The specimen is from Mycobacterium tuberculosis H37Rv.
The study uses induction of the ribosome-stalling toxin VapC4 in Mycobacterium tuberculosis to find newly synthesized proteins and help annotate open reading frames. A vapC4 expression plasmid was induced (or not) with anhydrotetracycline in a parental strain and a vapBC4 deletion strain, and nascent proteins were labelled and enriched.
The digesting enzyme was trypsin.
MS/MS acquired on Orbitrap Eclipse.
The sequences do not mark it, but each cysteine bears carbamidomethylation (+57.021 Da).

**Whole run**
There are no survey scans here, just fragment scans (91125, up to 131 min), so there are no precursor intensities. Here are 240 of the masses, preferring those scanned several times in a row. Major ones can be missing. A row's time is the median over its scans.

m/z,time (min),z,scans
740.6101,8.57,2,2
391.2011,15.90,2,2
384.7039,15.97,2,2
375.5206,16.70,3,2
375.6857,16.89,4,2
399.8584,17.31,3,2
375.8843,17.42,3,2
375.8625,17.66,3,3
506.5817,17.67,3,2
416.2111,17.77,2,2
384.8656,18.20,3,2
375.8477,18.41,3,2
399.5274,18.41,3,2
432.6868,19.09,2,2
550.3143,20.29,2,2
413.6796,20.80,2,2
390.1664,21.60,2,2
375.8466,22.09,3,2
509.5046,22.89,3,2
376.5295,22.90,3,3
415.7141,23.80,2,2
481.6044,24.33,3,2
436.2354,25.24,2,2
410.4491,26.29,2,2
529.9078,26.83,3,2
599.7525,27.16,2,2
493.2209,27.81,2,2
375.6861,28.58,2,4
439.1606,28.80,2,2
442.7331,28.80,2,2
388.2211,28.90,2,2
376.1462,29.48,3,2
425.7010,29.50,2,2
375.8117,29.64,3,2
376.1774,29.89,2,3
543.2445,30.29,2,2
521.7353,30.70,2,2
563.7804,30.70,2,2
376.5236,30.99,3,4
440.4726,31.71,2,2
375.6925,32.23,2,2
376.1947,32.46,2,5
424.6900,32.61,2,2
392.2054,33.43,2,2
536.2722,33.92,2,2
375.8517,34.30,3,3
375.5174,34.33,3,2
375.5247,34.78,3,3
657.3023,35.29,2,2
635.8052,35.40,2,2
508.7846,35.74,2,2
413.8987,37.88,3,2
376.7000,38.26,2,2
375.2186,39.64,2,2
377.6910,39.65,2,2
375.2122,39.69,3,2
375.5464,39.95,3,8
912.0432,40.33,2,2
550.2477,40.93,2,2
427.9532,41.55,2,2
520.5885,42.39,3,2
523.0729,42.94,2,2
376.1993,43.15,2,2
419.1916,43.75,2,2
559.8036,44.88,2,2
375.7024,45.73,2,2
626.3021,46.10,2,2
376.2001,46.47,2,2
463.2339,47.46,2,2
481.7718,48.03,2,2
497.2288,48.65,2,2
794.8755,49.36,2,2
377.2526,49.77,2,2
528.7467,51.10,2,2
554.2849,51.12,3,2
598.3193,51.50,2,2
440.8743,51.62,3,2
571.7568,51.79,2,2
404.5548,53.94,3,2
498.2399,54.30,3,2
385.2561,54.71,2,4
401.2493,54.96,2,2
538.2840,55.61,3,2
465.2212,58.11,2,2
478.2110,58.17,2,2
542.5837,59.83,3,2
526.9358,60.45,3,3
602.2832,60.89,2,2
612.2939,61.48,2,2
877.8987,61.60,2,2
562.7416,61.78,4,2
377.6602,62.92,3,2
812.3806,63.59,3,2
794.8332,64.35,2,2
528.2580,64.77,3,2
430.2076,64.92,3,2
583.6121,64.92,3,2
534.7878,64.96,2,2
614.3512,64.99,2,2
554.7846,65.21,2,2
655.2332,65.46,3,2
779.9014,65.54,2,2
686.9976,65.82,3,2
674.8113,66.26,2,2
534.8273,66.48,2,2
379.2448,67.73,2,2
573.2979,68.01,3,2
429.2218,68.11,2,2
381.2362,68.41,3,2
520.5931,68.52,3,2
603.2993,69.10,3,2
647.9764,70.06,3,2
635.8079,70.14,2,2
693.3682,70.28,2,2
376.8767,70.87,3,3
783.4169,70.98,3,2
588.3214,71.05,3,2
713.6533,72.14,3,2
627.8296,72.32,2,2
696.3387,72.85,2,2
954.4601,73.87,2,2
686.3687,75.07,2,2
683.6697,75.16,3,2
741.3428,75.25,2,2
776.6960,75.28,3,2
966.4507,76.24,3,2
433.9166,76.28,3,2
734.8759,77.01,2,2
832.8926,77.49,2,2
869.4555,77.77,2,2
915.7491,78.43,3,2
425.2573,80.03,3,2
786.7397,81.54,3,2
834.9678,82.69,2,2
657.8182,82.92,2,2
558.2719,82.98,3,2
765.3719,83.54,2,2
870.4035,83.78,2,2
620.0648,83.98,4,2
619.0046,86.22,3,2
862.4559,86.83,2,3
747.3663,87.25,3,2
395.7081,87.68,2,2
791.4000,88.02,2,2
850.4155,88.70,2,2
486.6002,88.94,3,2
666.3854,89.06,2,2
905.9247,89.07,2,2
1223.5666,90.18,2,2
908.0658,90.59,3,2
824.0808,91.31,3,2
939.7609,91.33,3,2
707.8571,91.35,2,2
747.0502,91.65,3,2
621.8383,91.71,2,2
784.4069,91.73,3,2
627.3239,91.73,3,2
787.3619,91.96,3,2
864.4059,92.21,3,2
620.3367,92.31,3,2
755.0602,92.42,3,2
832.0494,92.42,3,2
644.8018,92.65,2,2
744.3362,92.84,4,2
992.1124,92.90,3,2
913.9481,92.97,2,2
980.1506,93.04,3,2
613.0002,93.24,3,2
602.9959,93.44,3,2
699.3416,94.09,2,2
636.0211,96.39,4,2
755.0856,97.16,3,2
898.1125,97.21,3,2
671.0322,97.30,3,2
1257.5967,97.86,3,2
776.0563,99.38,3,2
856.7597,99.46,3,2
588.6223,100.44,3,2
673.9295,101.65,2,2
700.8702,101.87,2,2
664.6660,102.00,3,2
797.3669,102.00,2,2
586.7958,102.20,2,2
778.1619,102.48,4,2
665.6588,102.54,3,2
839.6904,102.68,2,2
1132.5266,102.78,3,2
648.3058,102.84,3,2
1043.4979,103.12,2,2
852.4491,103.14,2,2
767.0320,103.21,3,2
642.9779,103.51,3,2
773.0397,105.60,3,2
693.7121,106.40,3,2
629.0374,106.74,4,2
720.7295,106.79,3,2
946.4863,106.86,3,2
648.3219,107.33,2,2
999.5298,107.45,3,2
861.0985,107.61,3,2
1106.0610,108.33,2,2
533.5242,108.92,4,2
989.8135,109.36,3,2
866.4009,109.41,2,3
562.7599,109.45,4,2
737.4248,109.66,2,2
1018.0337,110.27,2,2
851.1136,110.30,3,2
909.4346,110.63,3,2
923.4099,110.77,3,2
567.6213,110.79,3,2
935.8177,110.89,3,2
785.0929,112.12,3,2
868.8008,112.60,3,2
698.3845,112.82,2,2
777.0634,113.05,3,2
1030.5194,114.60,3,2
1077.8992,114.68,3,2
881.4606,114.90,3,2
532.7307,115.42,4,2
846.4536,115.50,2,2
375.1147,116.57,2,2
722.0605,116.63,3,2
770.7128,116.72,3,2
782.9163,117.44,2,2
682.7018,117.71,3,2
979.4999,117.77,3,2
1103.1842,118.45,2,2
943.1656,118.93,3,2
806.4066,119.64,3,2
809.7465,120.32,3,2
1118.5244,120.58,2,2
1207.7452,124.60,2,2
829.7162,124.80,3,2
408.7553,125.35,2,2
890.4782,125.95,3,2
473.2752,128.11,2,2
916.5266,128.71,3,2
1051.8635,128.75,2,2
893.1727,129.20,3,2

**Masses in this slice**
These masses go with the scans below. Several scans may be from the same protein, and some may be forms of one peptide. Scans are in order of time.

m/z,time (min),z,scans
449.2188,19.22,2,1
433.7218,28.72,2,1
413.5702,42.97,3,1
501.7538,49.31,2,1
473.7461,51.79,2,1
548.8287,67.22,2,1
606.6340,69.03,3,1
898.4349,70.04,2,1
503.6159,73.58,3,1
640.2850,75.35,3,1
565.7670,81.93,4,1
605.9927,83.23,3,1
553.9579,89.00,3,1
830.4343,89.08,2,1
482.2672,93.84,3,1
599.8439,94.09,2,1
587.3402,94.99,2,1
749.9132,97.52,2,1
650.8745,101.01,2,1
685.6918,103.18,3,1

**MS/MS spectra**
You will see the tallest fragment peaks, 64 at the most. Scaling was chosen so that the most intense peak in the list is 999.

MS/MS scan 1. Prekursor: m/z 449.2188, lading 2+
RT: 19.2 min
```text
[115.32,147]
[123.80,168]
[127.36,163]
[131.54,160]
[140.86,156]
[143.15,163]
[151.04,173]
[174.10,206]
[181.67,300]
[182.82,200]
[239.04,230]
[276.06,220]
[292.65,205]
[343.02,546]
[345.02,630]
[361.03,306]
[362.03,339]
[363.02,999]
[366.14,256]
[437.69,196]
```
Hits: no reliable match

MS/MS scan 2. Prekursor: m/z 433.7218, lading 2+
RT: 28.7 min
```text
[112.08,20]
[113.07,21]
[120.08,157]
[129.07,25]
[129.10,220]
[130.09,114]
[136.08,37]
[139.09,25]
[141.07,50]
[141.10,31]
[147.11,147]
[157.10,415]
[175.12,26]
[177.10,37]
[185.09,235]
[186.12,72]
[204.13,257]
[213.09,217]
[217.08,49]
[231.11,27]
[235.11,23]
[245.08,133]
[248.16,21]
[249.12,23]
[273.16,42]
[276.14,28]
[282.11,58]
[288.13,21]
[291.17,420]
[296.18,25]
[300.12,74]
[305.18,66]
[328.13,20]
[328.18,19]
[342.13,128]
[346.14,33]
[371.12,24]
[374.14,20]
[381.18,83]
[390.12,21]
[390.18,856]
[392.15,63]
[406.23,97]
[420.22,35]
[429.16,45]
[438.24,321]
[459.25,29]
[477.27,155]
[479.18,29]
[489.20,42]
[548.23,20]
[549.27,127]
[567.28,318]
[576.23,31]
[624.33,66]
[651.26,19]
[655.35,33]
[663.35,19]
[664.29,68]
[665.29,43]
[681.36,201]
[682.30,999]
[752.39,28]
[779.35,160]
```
Hits: {"GGAGFATGTK": 0.99}
Fragment assignments:
120.08	imm. F
129.10	y1-H2O
130.09	y1-NH3
147.11	y1
248.16	y2
276.14	AGF internal
305.18	y3
406.23	y4
459.25	y5-H2O
477.27	y5
624.33	y6
663.35	y7-H2O
681.36	y7
752.39	y8
Apparently also in the isolation window: SPDEFSGK [z=2] - b2 185.09, y2 204.13, y3 291.17, b3 300.12, b4 429.16, y4 438.24, y5 567.28, b5 576.23, y6 682.30, y7 779.35

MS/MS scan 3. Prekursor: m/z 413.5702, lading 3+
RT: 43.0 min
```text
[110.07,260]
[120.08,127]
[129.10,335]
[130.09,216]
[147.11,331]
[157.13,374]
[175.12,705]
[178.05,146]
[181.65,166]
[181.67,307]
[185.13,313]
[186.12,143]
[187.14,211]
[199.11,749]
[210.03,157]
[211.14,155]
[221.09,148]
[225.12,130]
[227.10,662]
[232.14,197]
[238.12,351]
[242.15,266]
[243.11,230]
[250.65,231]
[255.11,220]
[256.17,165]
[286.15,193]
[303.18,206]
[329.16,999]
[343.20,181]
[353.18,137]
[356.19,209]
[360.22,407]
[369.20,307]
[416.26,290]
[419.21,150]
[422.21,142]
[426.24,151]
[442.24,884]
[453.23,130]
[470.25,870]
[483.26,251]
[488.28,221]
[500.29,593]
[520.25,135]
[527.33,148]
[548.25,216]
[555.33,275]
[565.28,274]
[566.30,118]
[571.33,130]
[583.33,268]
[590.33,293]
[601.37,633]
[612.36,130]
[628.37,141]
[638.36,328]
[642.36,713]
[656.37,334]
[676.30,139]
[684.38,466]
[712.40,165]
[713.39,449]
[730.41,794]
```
Hits: {"RGDIITITHGR": 0.99}
Fragment assignments:
110.07	imm. H
175.12	y1
232.14	y2
329.16	b3
369.20	y3
442.24	b4
470.25	y4
527.33	a5
555.33	b5
566.30	y5-NH3
583.33	y5
638.36	b6-H2O
656.37	b6
684.38	y6
Apparently also in the isolation window: LAAAPLDR [z=2] - b2 185.13, b3 256.17, y4 500.29, y5 571.33, y6 642.36, y7 713.39

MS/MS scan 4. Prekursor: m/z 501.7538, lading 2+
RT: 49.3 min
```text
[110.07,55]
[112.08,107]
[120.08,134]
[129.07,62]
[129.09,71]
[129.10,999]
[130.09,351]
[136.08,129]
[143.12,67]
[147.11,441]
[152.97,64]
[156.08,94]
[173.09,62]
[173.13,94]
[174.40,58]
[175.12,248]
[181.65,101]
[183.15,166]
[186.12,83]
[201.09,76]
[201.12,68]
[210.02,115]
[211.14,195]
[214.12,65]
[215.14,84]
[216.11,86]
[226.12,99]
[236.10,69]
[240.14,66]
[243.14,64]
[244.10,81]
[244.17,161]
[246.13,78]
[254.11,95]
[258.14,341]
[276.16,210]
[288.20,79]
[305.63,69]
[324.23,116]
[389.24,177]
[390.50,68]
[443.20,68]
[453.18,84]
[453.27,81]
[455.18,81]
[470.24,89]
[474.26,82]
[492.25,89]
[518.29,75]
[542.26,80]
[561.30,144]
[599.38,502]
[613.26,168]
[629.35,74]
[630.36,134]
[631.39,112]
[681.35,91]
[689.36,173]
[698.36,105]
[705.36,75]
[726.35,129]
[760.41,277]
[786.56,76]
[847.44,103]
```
Hits: no reliable match

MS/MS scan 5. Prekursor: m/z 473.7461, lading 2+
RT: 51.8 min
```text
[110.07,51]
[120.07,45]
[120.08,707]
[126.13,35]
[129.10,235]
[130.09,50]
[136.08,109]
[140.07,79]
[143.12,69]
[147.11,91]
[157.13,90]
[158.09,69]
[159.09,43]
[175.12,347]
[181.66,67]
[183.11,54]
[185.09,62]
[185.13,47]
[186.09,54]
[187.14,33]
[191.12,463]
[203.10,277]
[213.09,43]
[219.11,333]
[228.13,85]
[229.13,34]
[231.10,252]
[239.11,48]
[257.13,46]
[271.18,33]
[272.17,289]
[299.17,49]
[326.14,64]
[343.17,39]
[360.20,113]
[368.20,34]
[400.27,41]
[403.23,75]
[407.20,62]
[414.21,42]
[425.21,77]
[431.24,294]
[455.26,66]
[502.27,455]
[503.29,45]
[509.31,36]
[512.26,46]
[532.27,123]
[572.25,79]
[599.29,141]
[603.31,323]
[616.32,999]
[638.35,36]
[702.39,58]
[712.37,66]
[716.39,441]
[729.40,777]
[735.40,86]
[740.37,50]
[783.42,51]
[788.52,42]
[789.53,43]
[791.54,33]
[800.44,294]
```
Hits: {"TELAELDR": 0.99}
Fragment assignments:
158.09	y1-NH3
175.12	y1
203.10	a2
213.09	b2-H2O
231.10	b2
403.23	y3
532.27	y4
603.31	y5
716.39	y6

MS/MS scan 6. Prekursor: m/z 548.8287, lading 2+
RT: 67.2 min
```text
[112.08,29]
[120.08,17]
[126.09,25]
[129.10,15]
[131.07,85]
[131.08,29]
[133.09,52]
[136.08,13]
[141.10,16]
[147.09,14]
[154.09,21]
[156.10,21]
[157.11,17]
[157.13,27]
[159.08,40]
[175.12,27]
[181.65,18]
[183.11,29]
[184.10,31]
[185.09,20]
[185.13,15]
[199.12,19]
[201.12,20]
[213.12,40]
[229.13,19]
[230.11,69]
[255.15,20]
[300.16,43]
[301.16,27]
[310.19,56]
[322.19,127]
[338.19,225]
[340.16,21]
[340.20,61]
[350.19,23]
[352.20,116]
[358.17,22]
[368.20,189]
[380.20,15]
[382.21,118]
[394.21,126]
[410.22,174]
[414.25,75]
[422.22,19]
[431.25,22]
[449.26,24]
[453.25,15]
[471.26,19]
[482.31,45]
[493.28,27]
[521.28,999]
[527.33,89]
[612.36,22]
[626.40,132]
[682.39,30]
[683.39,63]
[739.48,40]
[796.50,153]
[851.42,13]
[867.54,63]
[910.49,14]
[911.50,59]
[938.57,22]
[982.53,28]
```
Hits: {"SAAAGLVIPAAR": 0.99}
Fragment assignments:
131.08	a2
157.11	y1-H2O
159.08	b2
175.12	y1
229.13	y2-NH3
230.11	b3
301.16	b4
340.16	b5-H2O
358.17	b5
414.25	y4
453.25	b6-H2O
471.26	b6
527.33	y5
626.40	y6
739.48	y7
796.50	y8
867.54	y9
938.57	y10

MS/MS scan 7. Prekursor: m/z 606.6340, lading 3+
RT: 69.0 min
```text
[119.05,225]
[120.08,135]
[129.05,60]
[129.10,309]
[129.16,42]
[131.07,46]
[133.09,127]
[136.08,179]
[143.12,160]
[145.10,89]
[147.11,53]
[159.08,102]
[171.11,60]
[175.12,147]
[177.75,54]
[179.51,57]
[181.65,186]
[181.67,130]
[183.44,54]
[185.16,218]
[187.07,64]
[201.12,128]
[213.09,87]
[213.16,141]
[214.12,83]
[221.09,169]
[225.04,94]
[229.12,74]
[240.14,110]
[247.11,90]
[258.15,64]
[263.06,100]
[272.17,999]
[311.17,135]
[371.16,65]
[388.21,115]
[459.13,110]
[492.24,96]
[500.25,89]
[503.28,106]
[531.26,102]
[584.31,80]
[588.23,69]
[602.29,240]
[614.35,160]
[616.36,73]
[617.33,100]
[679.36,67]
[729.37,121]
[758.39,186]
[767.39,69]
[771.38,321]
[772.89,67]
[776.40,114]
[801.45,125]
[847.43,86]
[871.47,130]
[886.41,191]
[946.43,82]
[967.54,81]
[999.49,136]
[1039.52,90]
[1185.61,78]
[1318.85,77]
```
Hits: not identified

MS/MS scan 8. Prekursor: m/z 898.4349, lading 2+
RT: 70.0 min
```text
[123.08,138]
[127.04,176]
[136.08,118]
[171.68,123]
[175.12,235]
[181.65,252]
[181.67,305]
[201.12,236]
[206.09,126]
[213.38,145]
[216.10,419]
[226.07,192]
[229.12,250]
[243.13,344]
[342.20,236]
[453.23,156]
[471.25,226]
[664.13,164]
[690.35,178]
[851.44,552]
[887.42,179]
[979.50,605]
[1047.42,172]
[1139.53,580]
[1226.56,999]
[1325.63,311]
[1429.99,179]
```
Hits: {"EVLEVSCGAGGGASYIAR": 0.90}
Fragment assignments:
136.08	imm. Y
175.12	y1
201.12	a2
216.10	GAS internal
229.12	b2
243.13	LE internal
342.20	b3
453.23	b4-H2O
471.25	b4
851.44	y9
979.50	y11
1139.53	y12
1226.56	y13
1325.63	y14

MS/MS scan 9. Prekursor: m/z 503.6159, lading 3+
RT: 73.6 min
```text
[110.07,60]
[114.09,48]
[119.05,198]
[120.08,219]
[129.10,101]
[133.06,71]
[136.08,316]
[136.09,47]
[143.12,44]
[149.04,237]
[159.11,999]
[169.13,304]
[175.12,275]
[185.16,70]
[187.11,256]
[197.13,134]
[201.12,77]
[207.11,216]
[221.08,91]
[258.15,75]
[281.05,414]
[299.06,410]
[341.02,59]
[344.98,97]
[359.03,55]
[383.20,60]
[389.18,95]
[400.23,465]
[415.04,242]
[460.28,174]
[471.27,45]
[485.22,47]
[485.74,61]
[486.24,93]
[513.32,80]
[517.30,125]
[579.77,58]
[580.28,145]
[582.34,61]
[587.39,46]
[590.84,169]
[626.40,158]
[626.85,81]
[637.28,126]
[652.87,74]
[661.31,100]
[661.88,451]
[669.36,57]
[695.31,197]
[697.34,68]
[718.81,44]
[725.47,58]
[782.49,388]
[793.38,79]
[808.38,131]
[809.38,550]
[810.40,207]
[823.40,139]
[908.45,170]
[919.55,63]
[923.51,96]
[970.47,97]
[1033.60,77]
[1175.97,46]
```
Hits: {"SVAAFGGHGVLIPQR": 0.99}
Fragment assignments:
110.07	imm. H
120.08	imm. F
159.11	a2
175.12	y1
187.11	b2
258.15	b3
383.20	y3-NH3
400.23	y3
460.28	y8²⁺
513.32	y4
517.30	y10²⁺
590.84	y11²⁺
626.40	y5
661.88	y13²⁺
725.47	y6
782.49	y7
919.55	y8
1033.60	y10
Apparently also in the isolation window: AYDGMFKDEFER [z=3] - y4 580.28, y5 695.31, y6 823.40, y7 970.47

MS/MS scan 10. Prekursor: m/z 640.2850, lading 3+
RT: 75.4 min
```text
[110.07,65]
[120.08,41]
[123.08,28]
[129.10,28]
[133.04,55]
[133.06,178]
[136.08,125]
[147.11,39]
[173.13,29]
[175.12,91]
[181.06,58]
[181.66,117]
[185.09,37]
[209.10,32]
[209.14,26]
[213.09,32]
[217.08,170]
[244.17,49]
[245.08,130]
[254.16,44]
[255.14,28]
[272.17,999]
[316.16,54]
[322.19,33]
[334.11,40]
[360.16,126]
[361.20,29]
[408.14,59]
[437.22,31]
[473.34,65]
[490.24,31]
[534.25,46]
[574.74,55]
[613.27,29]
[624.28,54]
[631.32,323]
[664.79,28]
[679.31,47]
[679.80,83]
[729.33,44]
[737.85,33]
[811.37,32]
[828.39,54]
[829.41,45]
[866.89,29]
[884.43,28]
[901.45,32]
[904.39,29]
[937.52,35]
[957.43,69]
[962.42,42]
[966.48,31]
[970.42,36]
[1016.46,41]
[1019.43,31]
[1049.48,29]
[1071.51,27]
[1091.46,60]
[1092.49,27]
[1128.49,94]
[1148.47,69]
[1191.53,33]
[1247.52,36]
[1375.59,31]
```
Hits: {"DEYLAHVEGGGCPFDPR": 0.99}
Fragment assignments:
110.07	imm. H
120.08	imm. F
133.04	imm. C(cam)
136.08	imm. Y
175.12	y1
185.09	DP-CO internal
209.10	AH internal
213.09	DP internal
217.08	a2
245.08	b2
254.16	y2-H2O
255.14	y2-NH3
272.17	y2
316.16	y5²⁺
322.19	LAH internal
360.16	PFD internal
408.14	b3
437.22	AHVE internal
631.32	y5
729.33	b6
828.39	b7
957.43	b8
962.42	y9
1091.46	y10
1128.49	b11

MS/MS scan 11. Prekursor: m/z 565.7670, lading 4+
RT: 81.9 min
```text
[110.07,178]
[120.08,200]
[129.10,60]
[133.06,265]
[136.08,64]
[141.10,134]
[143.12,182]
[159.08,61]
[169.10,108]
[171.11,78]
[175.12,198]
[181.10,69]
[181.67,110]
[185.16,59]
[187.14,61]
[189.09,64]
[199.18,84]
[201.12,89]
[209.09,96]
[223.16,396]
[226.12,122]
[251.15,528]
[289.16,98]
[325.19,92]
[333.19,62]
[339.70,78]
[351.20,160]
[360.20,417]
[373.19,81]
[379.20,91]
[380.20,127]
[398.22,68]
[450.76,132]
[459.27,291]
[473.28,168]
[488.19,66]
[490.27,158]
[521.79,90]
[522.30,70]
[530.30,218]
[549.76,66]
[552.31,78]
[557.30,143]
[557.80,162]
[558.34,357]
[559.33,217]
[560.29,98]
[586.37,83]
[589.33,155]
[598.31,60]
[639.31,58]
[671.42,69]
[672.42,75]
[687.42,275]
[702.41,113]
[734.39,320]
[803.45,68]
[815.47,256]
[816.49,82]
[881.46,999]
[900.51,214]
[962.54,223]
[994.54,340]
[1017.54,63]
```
Hits: unassigned
Several fragments fit a peptide of similar m/z: APFQTLLANR [z=2] - b2 169.10, y1 175.12, y2 289.16, y3 360.20, y4 473.28, y5 586.37, y6 687.42, y7 815.47, y8 962.54

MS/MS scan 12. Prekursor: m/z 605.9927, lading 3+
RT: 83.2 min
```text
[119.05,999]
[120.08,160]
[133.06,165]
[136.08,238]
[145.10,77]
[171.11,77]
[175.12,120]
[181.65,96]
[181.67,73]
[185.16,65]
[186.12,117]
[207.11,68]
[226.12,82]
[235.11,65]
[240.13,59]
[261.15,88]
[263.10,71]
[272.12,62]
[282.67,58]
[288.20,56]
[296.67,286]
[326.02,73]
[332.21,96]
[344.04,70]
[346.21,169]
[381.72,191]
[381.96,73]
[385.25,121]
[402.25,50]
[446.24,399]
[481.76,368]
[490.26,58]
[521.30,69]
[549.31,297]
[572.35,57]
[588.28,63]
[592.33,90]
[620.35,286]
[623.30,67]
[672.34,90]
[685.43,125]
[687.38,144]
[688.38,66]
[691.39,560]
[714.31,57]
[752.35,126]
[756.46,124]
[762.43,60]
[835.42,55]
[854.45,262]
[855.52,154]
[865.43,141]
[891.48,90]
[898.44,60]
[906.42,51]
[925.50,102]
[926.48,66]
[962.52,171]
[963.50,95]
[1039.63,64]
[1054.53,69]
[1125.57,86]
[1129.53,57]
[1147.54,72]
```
Hits: {"RLHNAVAEAYAAGFLGR": 0.99}
Fragment assignments:
120.08	imm. F
136.08	imm. Y
171.11	AV internal
175.12	y1
207.11	AY-CO internal
235.11	AY internal
261.15	b4²⁺
272.12	AEA internal
296.67	b5²⁺
346.21	b6²⁺
381.72	b7²⁺
446.24	b8²⁺
481.76	b9²⁺
521.30	b4
549.31	y5
592.33	b5
620.35	y6
691.39	b6
762.43	b7
854.45	y8
891.48	b8
925.50	y9
962.52	b9
1054.53	y10
1125.57	b10

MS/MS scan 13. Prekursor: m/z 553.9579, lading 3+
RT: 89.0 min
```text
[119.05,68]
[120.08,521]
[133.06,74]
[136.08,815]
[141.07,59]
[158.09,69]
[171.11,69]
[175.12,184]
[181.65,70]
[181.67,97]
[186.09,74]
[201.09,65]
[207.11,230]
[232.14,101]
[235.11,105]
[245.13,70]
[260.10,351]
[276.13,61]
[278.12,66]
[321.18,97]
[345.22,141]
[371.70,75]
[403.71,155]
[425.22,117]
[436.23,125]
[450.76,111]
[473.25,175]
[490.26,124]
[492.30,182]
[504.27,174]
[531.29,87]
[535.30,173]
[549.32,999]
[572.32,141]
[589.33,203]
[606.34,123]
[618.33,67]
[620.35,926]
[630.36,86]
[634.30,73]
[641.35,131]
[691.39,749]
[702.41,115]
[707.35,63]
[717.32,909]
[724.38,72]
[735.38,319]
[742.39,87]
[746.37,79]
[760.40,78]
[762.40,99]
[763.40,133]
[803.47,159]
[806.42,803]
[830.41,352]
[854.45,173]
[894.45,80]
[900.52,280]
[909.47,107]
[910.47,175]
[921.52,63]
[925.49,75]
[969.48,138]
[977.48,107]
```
Against scan 12, the neutral mass is about 156.10 Da lighter. The peaks in common include that scan's y1, y5, y6, y8 and y9. Moved by the same mass: that scan's b5 to 436.23 (b4 here), b6 to 535.30 (b5 here), b7 to 606.34 (b6 here), b8 to 735.38 (b7 here), b9 to 806.42 (b8 here).
Hits: {"LHNAVAEAYAAGFLGR": 0.99}
Fragment assignments:
120.08	imm. F
136.08	imm. Y
158.09	y1-NH3
171.11	AV internal
175.12	y1
186.09	NA internal
201.09	AE internal
207.11	AY-CO internal
232.14	y2
235.11	AY internal
276.13	AGF internal
345.22	y3
403.71	b8²⁺
436.23	b4
492.30	y4
535.30	b5
549.32	y5
606.34	b6
620.35	y6
691.39	y7
735.38	b7
806.42	b8
854.45	y8
925.49	y9
969.48	b9

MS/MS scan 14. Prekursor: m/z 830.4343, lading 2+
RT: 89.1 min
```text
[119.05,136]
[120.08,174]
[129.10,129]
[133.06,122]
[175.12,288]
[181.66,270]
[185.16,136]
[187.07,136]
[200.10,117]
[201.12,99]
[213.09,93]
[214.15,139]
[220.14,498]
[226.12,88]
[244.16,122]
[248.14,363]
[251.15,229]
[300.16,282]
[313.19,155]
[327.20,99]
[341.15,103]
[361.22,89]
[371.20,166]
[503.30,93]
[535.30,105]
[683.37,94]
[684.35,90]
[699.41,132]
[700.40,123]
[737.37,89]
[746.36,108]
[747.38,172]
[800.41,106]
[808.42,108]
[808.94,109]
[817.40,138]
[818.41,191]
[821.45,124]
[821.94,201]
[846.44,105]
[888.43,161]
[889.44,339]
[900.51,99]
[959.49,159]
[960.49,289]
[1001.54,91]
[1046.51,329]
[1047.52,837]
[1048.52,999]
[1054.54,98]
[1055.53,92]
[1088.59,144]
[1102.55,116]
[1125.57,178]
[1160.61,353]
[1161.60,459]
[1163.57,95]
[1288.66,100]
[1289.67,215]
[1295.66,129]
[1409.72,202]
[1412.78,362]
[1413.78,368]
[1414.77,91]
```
Compared with scan 12, this peptide measures about 156.10 Da lighter. The peaks in common include that scan's y1 and y10. Shifted by that mass: that scan's b6 to 535.30 (b5 here).
Hits: {"LHNAVAEAYAAGFLGR": 0.90}
Fragment assignments:
120.08	imm. F
175.12	y1
251.15	b2
535.30	b5
1054.54	y10
1125.57	y11
1295.66	y13
1409.72	y14
Apparently also in the isolation window: GELAQISAAAEDEVVR [z=2] - b2 187.07, b3 300.16, b4 371.20, y7 817.40, y10 1046.51

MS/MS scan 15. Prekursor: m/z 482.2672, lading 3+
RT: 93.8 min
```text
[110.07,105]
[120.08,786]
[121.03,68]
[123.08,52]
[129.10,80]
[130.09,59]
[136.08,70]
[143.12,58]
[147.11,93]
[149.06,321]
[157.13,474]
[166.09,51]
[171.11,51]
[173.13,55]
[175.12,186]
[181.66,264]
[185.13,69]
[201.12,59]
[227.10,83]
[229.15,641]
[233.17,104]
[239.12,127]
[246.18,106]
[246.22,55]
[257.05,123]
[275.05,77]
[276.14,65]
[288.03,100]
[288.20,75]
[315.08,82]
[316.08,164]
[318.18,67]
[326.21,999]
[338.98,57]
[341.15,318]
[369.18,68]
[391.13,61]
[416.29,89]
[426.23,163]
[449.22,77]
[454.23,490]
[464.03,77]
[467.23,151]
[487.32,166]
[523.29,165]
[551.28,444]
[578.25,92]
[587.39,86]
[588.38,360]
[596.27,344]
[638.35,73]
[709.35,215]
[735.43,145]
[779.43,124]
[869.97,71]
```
Hits: {"HTVEELFTAGLVK picked at isotope +1": 0.99}
Fragment assignments:
110.07	imm. H
120.08	imm. F
129.10	y1-H2O
130.09	y1-NH3
147.11	y1
229.15	y2-NH3
239.12	b2
246.18	y2
416.29	y4
449.22	b4-H2O
467.23	b4
487.32	y5
578.25	b5-H2O
588.38	y6
596.27	b5
709.35	b6
735.43	y7

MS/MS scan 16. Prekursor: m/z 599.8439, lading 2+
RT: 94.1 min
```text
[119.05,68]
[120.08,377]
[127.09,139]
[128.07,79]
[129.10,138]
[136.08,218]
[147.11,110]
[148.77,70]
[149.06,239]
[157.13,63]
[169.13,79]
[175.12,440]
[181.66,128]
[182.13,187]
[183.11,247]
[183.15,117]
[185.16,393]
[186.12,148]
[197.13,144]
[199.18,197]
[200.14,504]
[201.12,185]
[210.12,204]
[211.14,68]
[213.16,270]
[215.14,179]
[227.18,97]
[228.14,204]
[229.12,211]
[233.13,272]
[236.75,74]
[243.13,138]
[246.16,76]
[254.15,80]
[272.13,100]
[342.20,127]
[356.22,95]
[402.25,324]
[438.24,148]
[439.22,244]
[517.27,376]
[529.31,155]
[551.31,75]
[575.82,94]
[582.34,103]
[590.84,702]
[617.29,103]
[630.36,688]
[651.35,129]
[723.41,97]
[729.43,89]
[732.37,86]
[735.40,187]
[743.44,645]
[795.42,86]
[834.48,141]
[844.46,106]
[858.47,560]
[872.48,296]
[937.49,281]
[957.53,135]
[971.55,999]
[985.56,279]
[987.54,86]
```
Hits: {"QVLDLLDQVR": 0.99}
Fragment assignments:
175.12	y1
185.16	VL-CO internal
199.18	LL-CO internal
200.14	a2
201.12	LD-CO internal
210.12	b2-H2O
213.16	VL internal
227.18	LL internal
228.14	b2
229.12	LD internal
342.20	LDL internal
402.25	y3
438.24	b4-H2O
439.22	b4-NH3
517.27	y4
590.84	parent-H2O²⁺
630.36	y5
743.44	y6
858.47	y7
971.55	y8

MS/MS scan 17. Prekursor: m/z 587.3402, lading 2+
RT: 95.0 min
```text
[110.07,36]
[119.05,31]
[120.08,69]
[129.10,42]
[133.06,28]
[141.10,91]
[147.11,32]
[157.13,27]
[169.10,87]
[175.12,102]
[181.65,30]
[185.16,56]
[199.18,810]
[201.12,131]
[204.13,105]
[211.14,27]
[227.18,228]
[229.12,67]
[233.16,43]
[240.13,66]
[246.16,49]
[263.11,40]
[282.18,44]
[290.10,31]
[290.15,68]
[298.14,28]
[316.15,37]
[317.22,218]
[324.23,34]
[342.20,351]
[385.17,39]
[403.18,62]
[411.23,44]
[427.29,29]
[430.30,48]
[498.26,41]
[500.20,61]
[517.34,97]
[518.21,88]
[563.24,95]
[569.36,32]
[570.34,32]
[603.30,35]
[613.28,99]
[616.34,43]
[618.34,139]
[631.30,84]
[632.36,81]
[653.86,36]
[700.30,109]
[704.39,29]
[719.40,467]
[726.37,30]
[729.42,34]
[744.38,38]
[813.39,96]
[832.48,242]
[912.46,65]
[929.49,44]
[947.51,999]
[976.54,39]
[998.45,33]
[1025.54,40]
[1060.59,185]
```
Hits: {"LLDISDSILGK": 0.99}
Fragment assignments:
129.10	y1-H2O
147.11	y1
199.18	a2
201.12	IS internal
204.13	y2
227.18	b2
229.12	LD internal
290.10	SDS internal
298.14	DIS-H2O internal
316.15	DIS internal
317.22	y3
342.20	b3
403.18	ISDS internal
430.30	y4
517.34	y5
632.36	y6
719.40	y7
726.37	b7-H2O
744.38	b7
832.48	y8
929.49	y9-H2O
947.51	y9
1060.59	y10
Apparently also in the isolation window: APALTAPLLVLHGTDDR [z=3] - b2 169.10, y1 175.12, b3 240.13, y2 290.15, y5 563.24, y6 700.30, y7 813.39, y8 912.46, y9 1025.54

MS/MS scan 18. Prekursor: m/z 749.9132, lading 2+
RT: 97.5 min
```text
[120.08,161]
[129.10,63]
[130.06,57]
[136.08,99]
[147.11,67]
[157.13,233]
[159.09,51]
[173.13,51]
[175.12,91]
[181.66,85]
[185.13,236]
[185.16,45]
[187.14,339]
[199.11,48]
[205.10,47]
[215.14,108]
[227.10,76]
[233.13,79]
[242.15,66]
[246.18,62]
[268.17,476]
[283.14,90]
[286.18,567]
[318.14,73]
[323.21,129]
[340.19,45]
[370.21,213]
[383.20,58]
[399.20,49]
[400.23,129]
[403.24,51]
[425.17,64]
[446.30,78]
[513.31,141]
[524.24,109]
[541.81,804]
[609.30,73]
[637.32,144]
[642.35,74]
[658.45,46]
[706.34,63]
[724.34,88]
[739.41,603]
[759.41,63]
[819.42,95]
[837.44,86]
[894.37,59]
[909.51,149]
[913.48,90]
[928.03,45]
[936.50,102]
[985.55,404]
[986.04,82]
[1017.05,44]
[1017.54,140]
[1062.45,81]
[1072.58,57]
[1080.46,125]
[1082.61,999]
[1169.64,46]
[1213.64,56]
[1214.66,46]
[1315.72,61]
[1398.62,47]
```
Hits: {"ALTMPPDDVISIVK": 0.99}
Fragment assignments:
129.10	y1-H2O
147.11	y1
157.13	a2
185.13	b2
187.14	LT-CO internal
215.14	LT internal
246.18	y2
268.17	b3-H2O
286.18	b3
399.20	b4-H2O
425.17	PPDD internal
446.30	y4
524.24	PPDDV internal
541.81	y10²⁺
637.32	PPDDVI internal
658.45	y6
985.55	y9
1082.61	y10
1213.64	y11

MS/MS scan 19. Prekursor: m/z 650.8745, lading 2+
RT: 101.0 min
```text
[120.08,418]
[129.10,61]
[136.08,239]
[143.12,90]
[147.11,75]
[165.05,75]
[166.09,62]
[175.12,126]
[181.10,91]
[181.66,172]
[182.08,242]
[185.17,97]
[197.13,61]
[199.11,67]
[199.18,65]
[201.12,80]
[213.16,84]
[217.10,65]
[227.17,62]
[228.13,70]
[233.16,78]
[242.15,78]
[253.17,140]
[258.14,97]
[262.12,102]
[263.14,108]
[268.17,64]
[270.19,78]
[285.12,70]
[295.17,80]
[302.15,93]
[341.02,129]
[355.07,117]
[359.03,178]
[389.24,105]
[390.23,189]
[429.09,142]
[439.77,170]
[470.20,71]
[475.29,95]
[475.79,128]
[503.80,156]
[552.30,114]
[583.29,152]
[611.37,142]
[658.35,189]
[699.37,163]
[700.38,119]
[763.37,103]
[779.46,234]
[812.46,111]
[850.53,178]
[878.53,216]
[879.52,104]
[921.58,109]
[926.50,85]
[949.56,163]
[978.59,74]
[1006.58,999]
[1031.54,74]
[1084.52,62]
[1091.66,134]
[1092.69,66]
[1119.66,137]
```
Hits: {"LRPPFPAVAGLY": 0.99}
Fragment assignments:
120.08	imm. F
136.08	imm. Y
182.08	y1
228.13	VAG internal
242.15	AVA internal
253.17	b2-NH3
268.17	PAV internal
270.19	b2
295.17	y2
390.23	b7²⁺
439.77	b8²⁺
475.29	b9²⁺
503.80	b10²⁺
611.37	b5
779.46	b7
850.53	a8
878.53	b8
949.56	b9
978.59	a10
1006.58	b10
1119.66	b11

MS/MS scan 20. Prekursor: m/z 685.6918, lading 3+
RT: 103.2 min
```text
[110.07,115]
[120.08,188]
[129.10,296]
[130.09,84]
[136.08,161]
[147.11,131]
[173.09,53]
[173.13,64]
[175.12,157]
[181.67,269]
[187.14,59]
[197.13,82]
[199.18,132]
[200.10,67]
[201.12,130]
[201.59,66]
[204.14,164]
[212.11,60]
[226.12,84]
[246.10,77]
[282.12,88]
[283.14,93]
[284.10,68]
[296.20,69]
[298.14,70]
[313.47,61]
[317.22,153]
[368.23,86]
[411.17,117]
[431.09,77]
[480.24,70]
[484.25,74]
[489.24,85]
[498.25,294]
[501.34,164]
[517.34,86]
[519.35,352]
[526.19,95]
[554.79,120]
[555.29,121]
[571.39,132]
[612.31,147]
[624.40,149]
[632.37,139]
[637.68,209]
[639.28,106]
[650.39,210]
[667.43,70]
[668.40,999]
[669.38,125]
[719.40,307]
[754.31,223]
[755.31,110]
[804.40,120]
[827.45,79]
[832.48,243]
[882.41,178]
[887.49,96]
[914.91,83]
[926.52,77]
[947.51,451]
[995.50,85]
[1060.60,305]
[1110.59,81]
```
Compared with scan 17, the neutral mass is about 881.39 Da heavier. Recurring here: scan 17's y2, y3, y5, y6, y7, y8, y9 and y10.
Hits: {"GSHEDIDKLLDISDSILGK": 0.99}
Fragment assignments:
110.07	imm. H
129.10	y1-H2O
130.09	y1-NH3
147.11	y1
204.14	y2
282.12	b3
317.22	y3
411.17	b4
489.24	b9-H2O²⁺
498.25	b9²⁺
517.34	y5
526.19	b5
554.79	b10²⁺
555.29	b10²⁺+i
612.31	b11²⁺
632.37	y6
637.68	y17³⁺
639.28	b6
719.40	y7
754.31	b7
804.40	b15-H2O²⁺
832.48	y8
882.41	b8
887.49	y16²⁺
947.51	y9
995.50	b9
1060.60	y10

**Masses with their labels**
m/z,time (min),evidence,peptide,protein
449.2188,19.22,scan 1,not assigned,-
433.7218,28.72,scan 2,GGAGFATGTK,nuoF
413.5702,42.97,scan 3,RGDIITITHGR,helY
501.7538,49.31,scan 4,not assigned,-
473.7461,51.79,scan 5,TELAELDR,helY
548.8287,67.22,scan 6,SAAAGLVIPAAR,helY
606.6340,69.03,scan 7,not assigned,-
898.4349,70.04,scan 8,EVLEVSCGAGGGASYIAR,Probable methyltransferase (Q50584)
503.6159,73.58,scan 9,SVAAFGGHGVLIPQR,Rv3579c
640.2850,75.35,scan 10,DEYLAHVEGGGCPFDPR,nuoF
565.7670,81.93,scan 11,not assigned,-
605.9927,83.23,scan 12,RLHNAVAEAYAAGFLGR,nuoF
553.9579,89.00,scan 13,LHNAVAEAYAAGFLGR,nuoF
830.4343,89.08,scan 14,LHNAVAEAYAAGFLGR,nuoF
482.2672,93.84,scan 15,HTVEELFTAGLVK picked at isotope +1,helY
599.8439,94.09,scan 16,QVLDLLDQVR,helY
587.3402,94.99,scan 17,LLDISDSILGK,nuoF
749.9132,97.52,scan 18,ALTMPPDDVISIVK,nuoF
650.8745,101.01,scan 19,LRPPFPAVAGLY,nuoF
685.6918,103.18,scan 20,GSHEDIDKLLDISDSILGK,nuoF

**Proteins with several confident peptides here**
- Scans 2, 10, 12, 13, 14, 17, 18, 19 and 20: 8 peptides of NADH-quinone oxidoreductase subunit F (nuoF, P9WIV7). These scans cover residues 42-55, 63-72, 145-161, 202-213, 378-396 and 418-434 of its 445 residues.
- Scans 3, 5, 6, 15 and 16: 5 peptides of Probable helicase HelY (helY, P9WMR1). These scans cover residues 2-9, 353-365, 553-563, 631-642 and 868-877 of its 906 residues.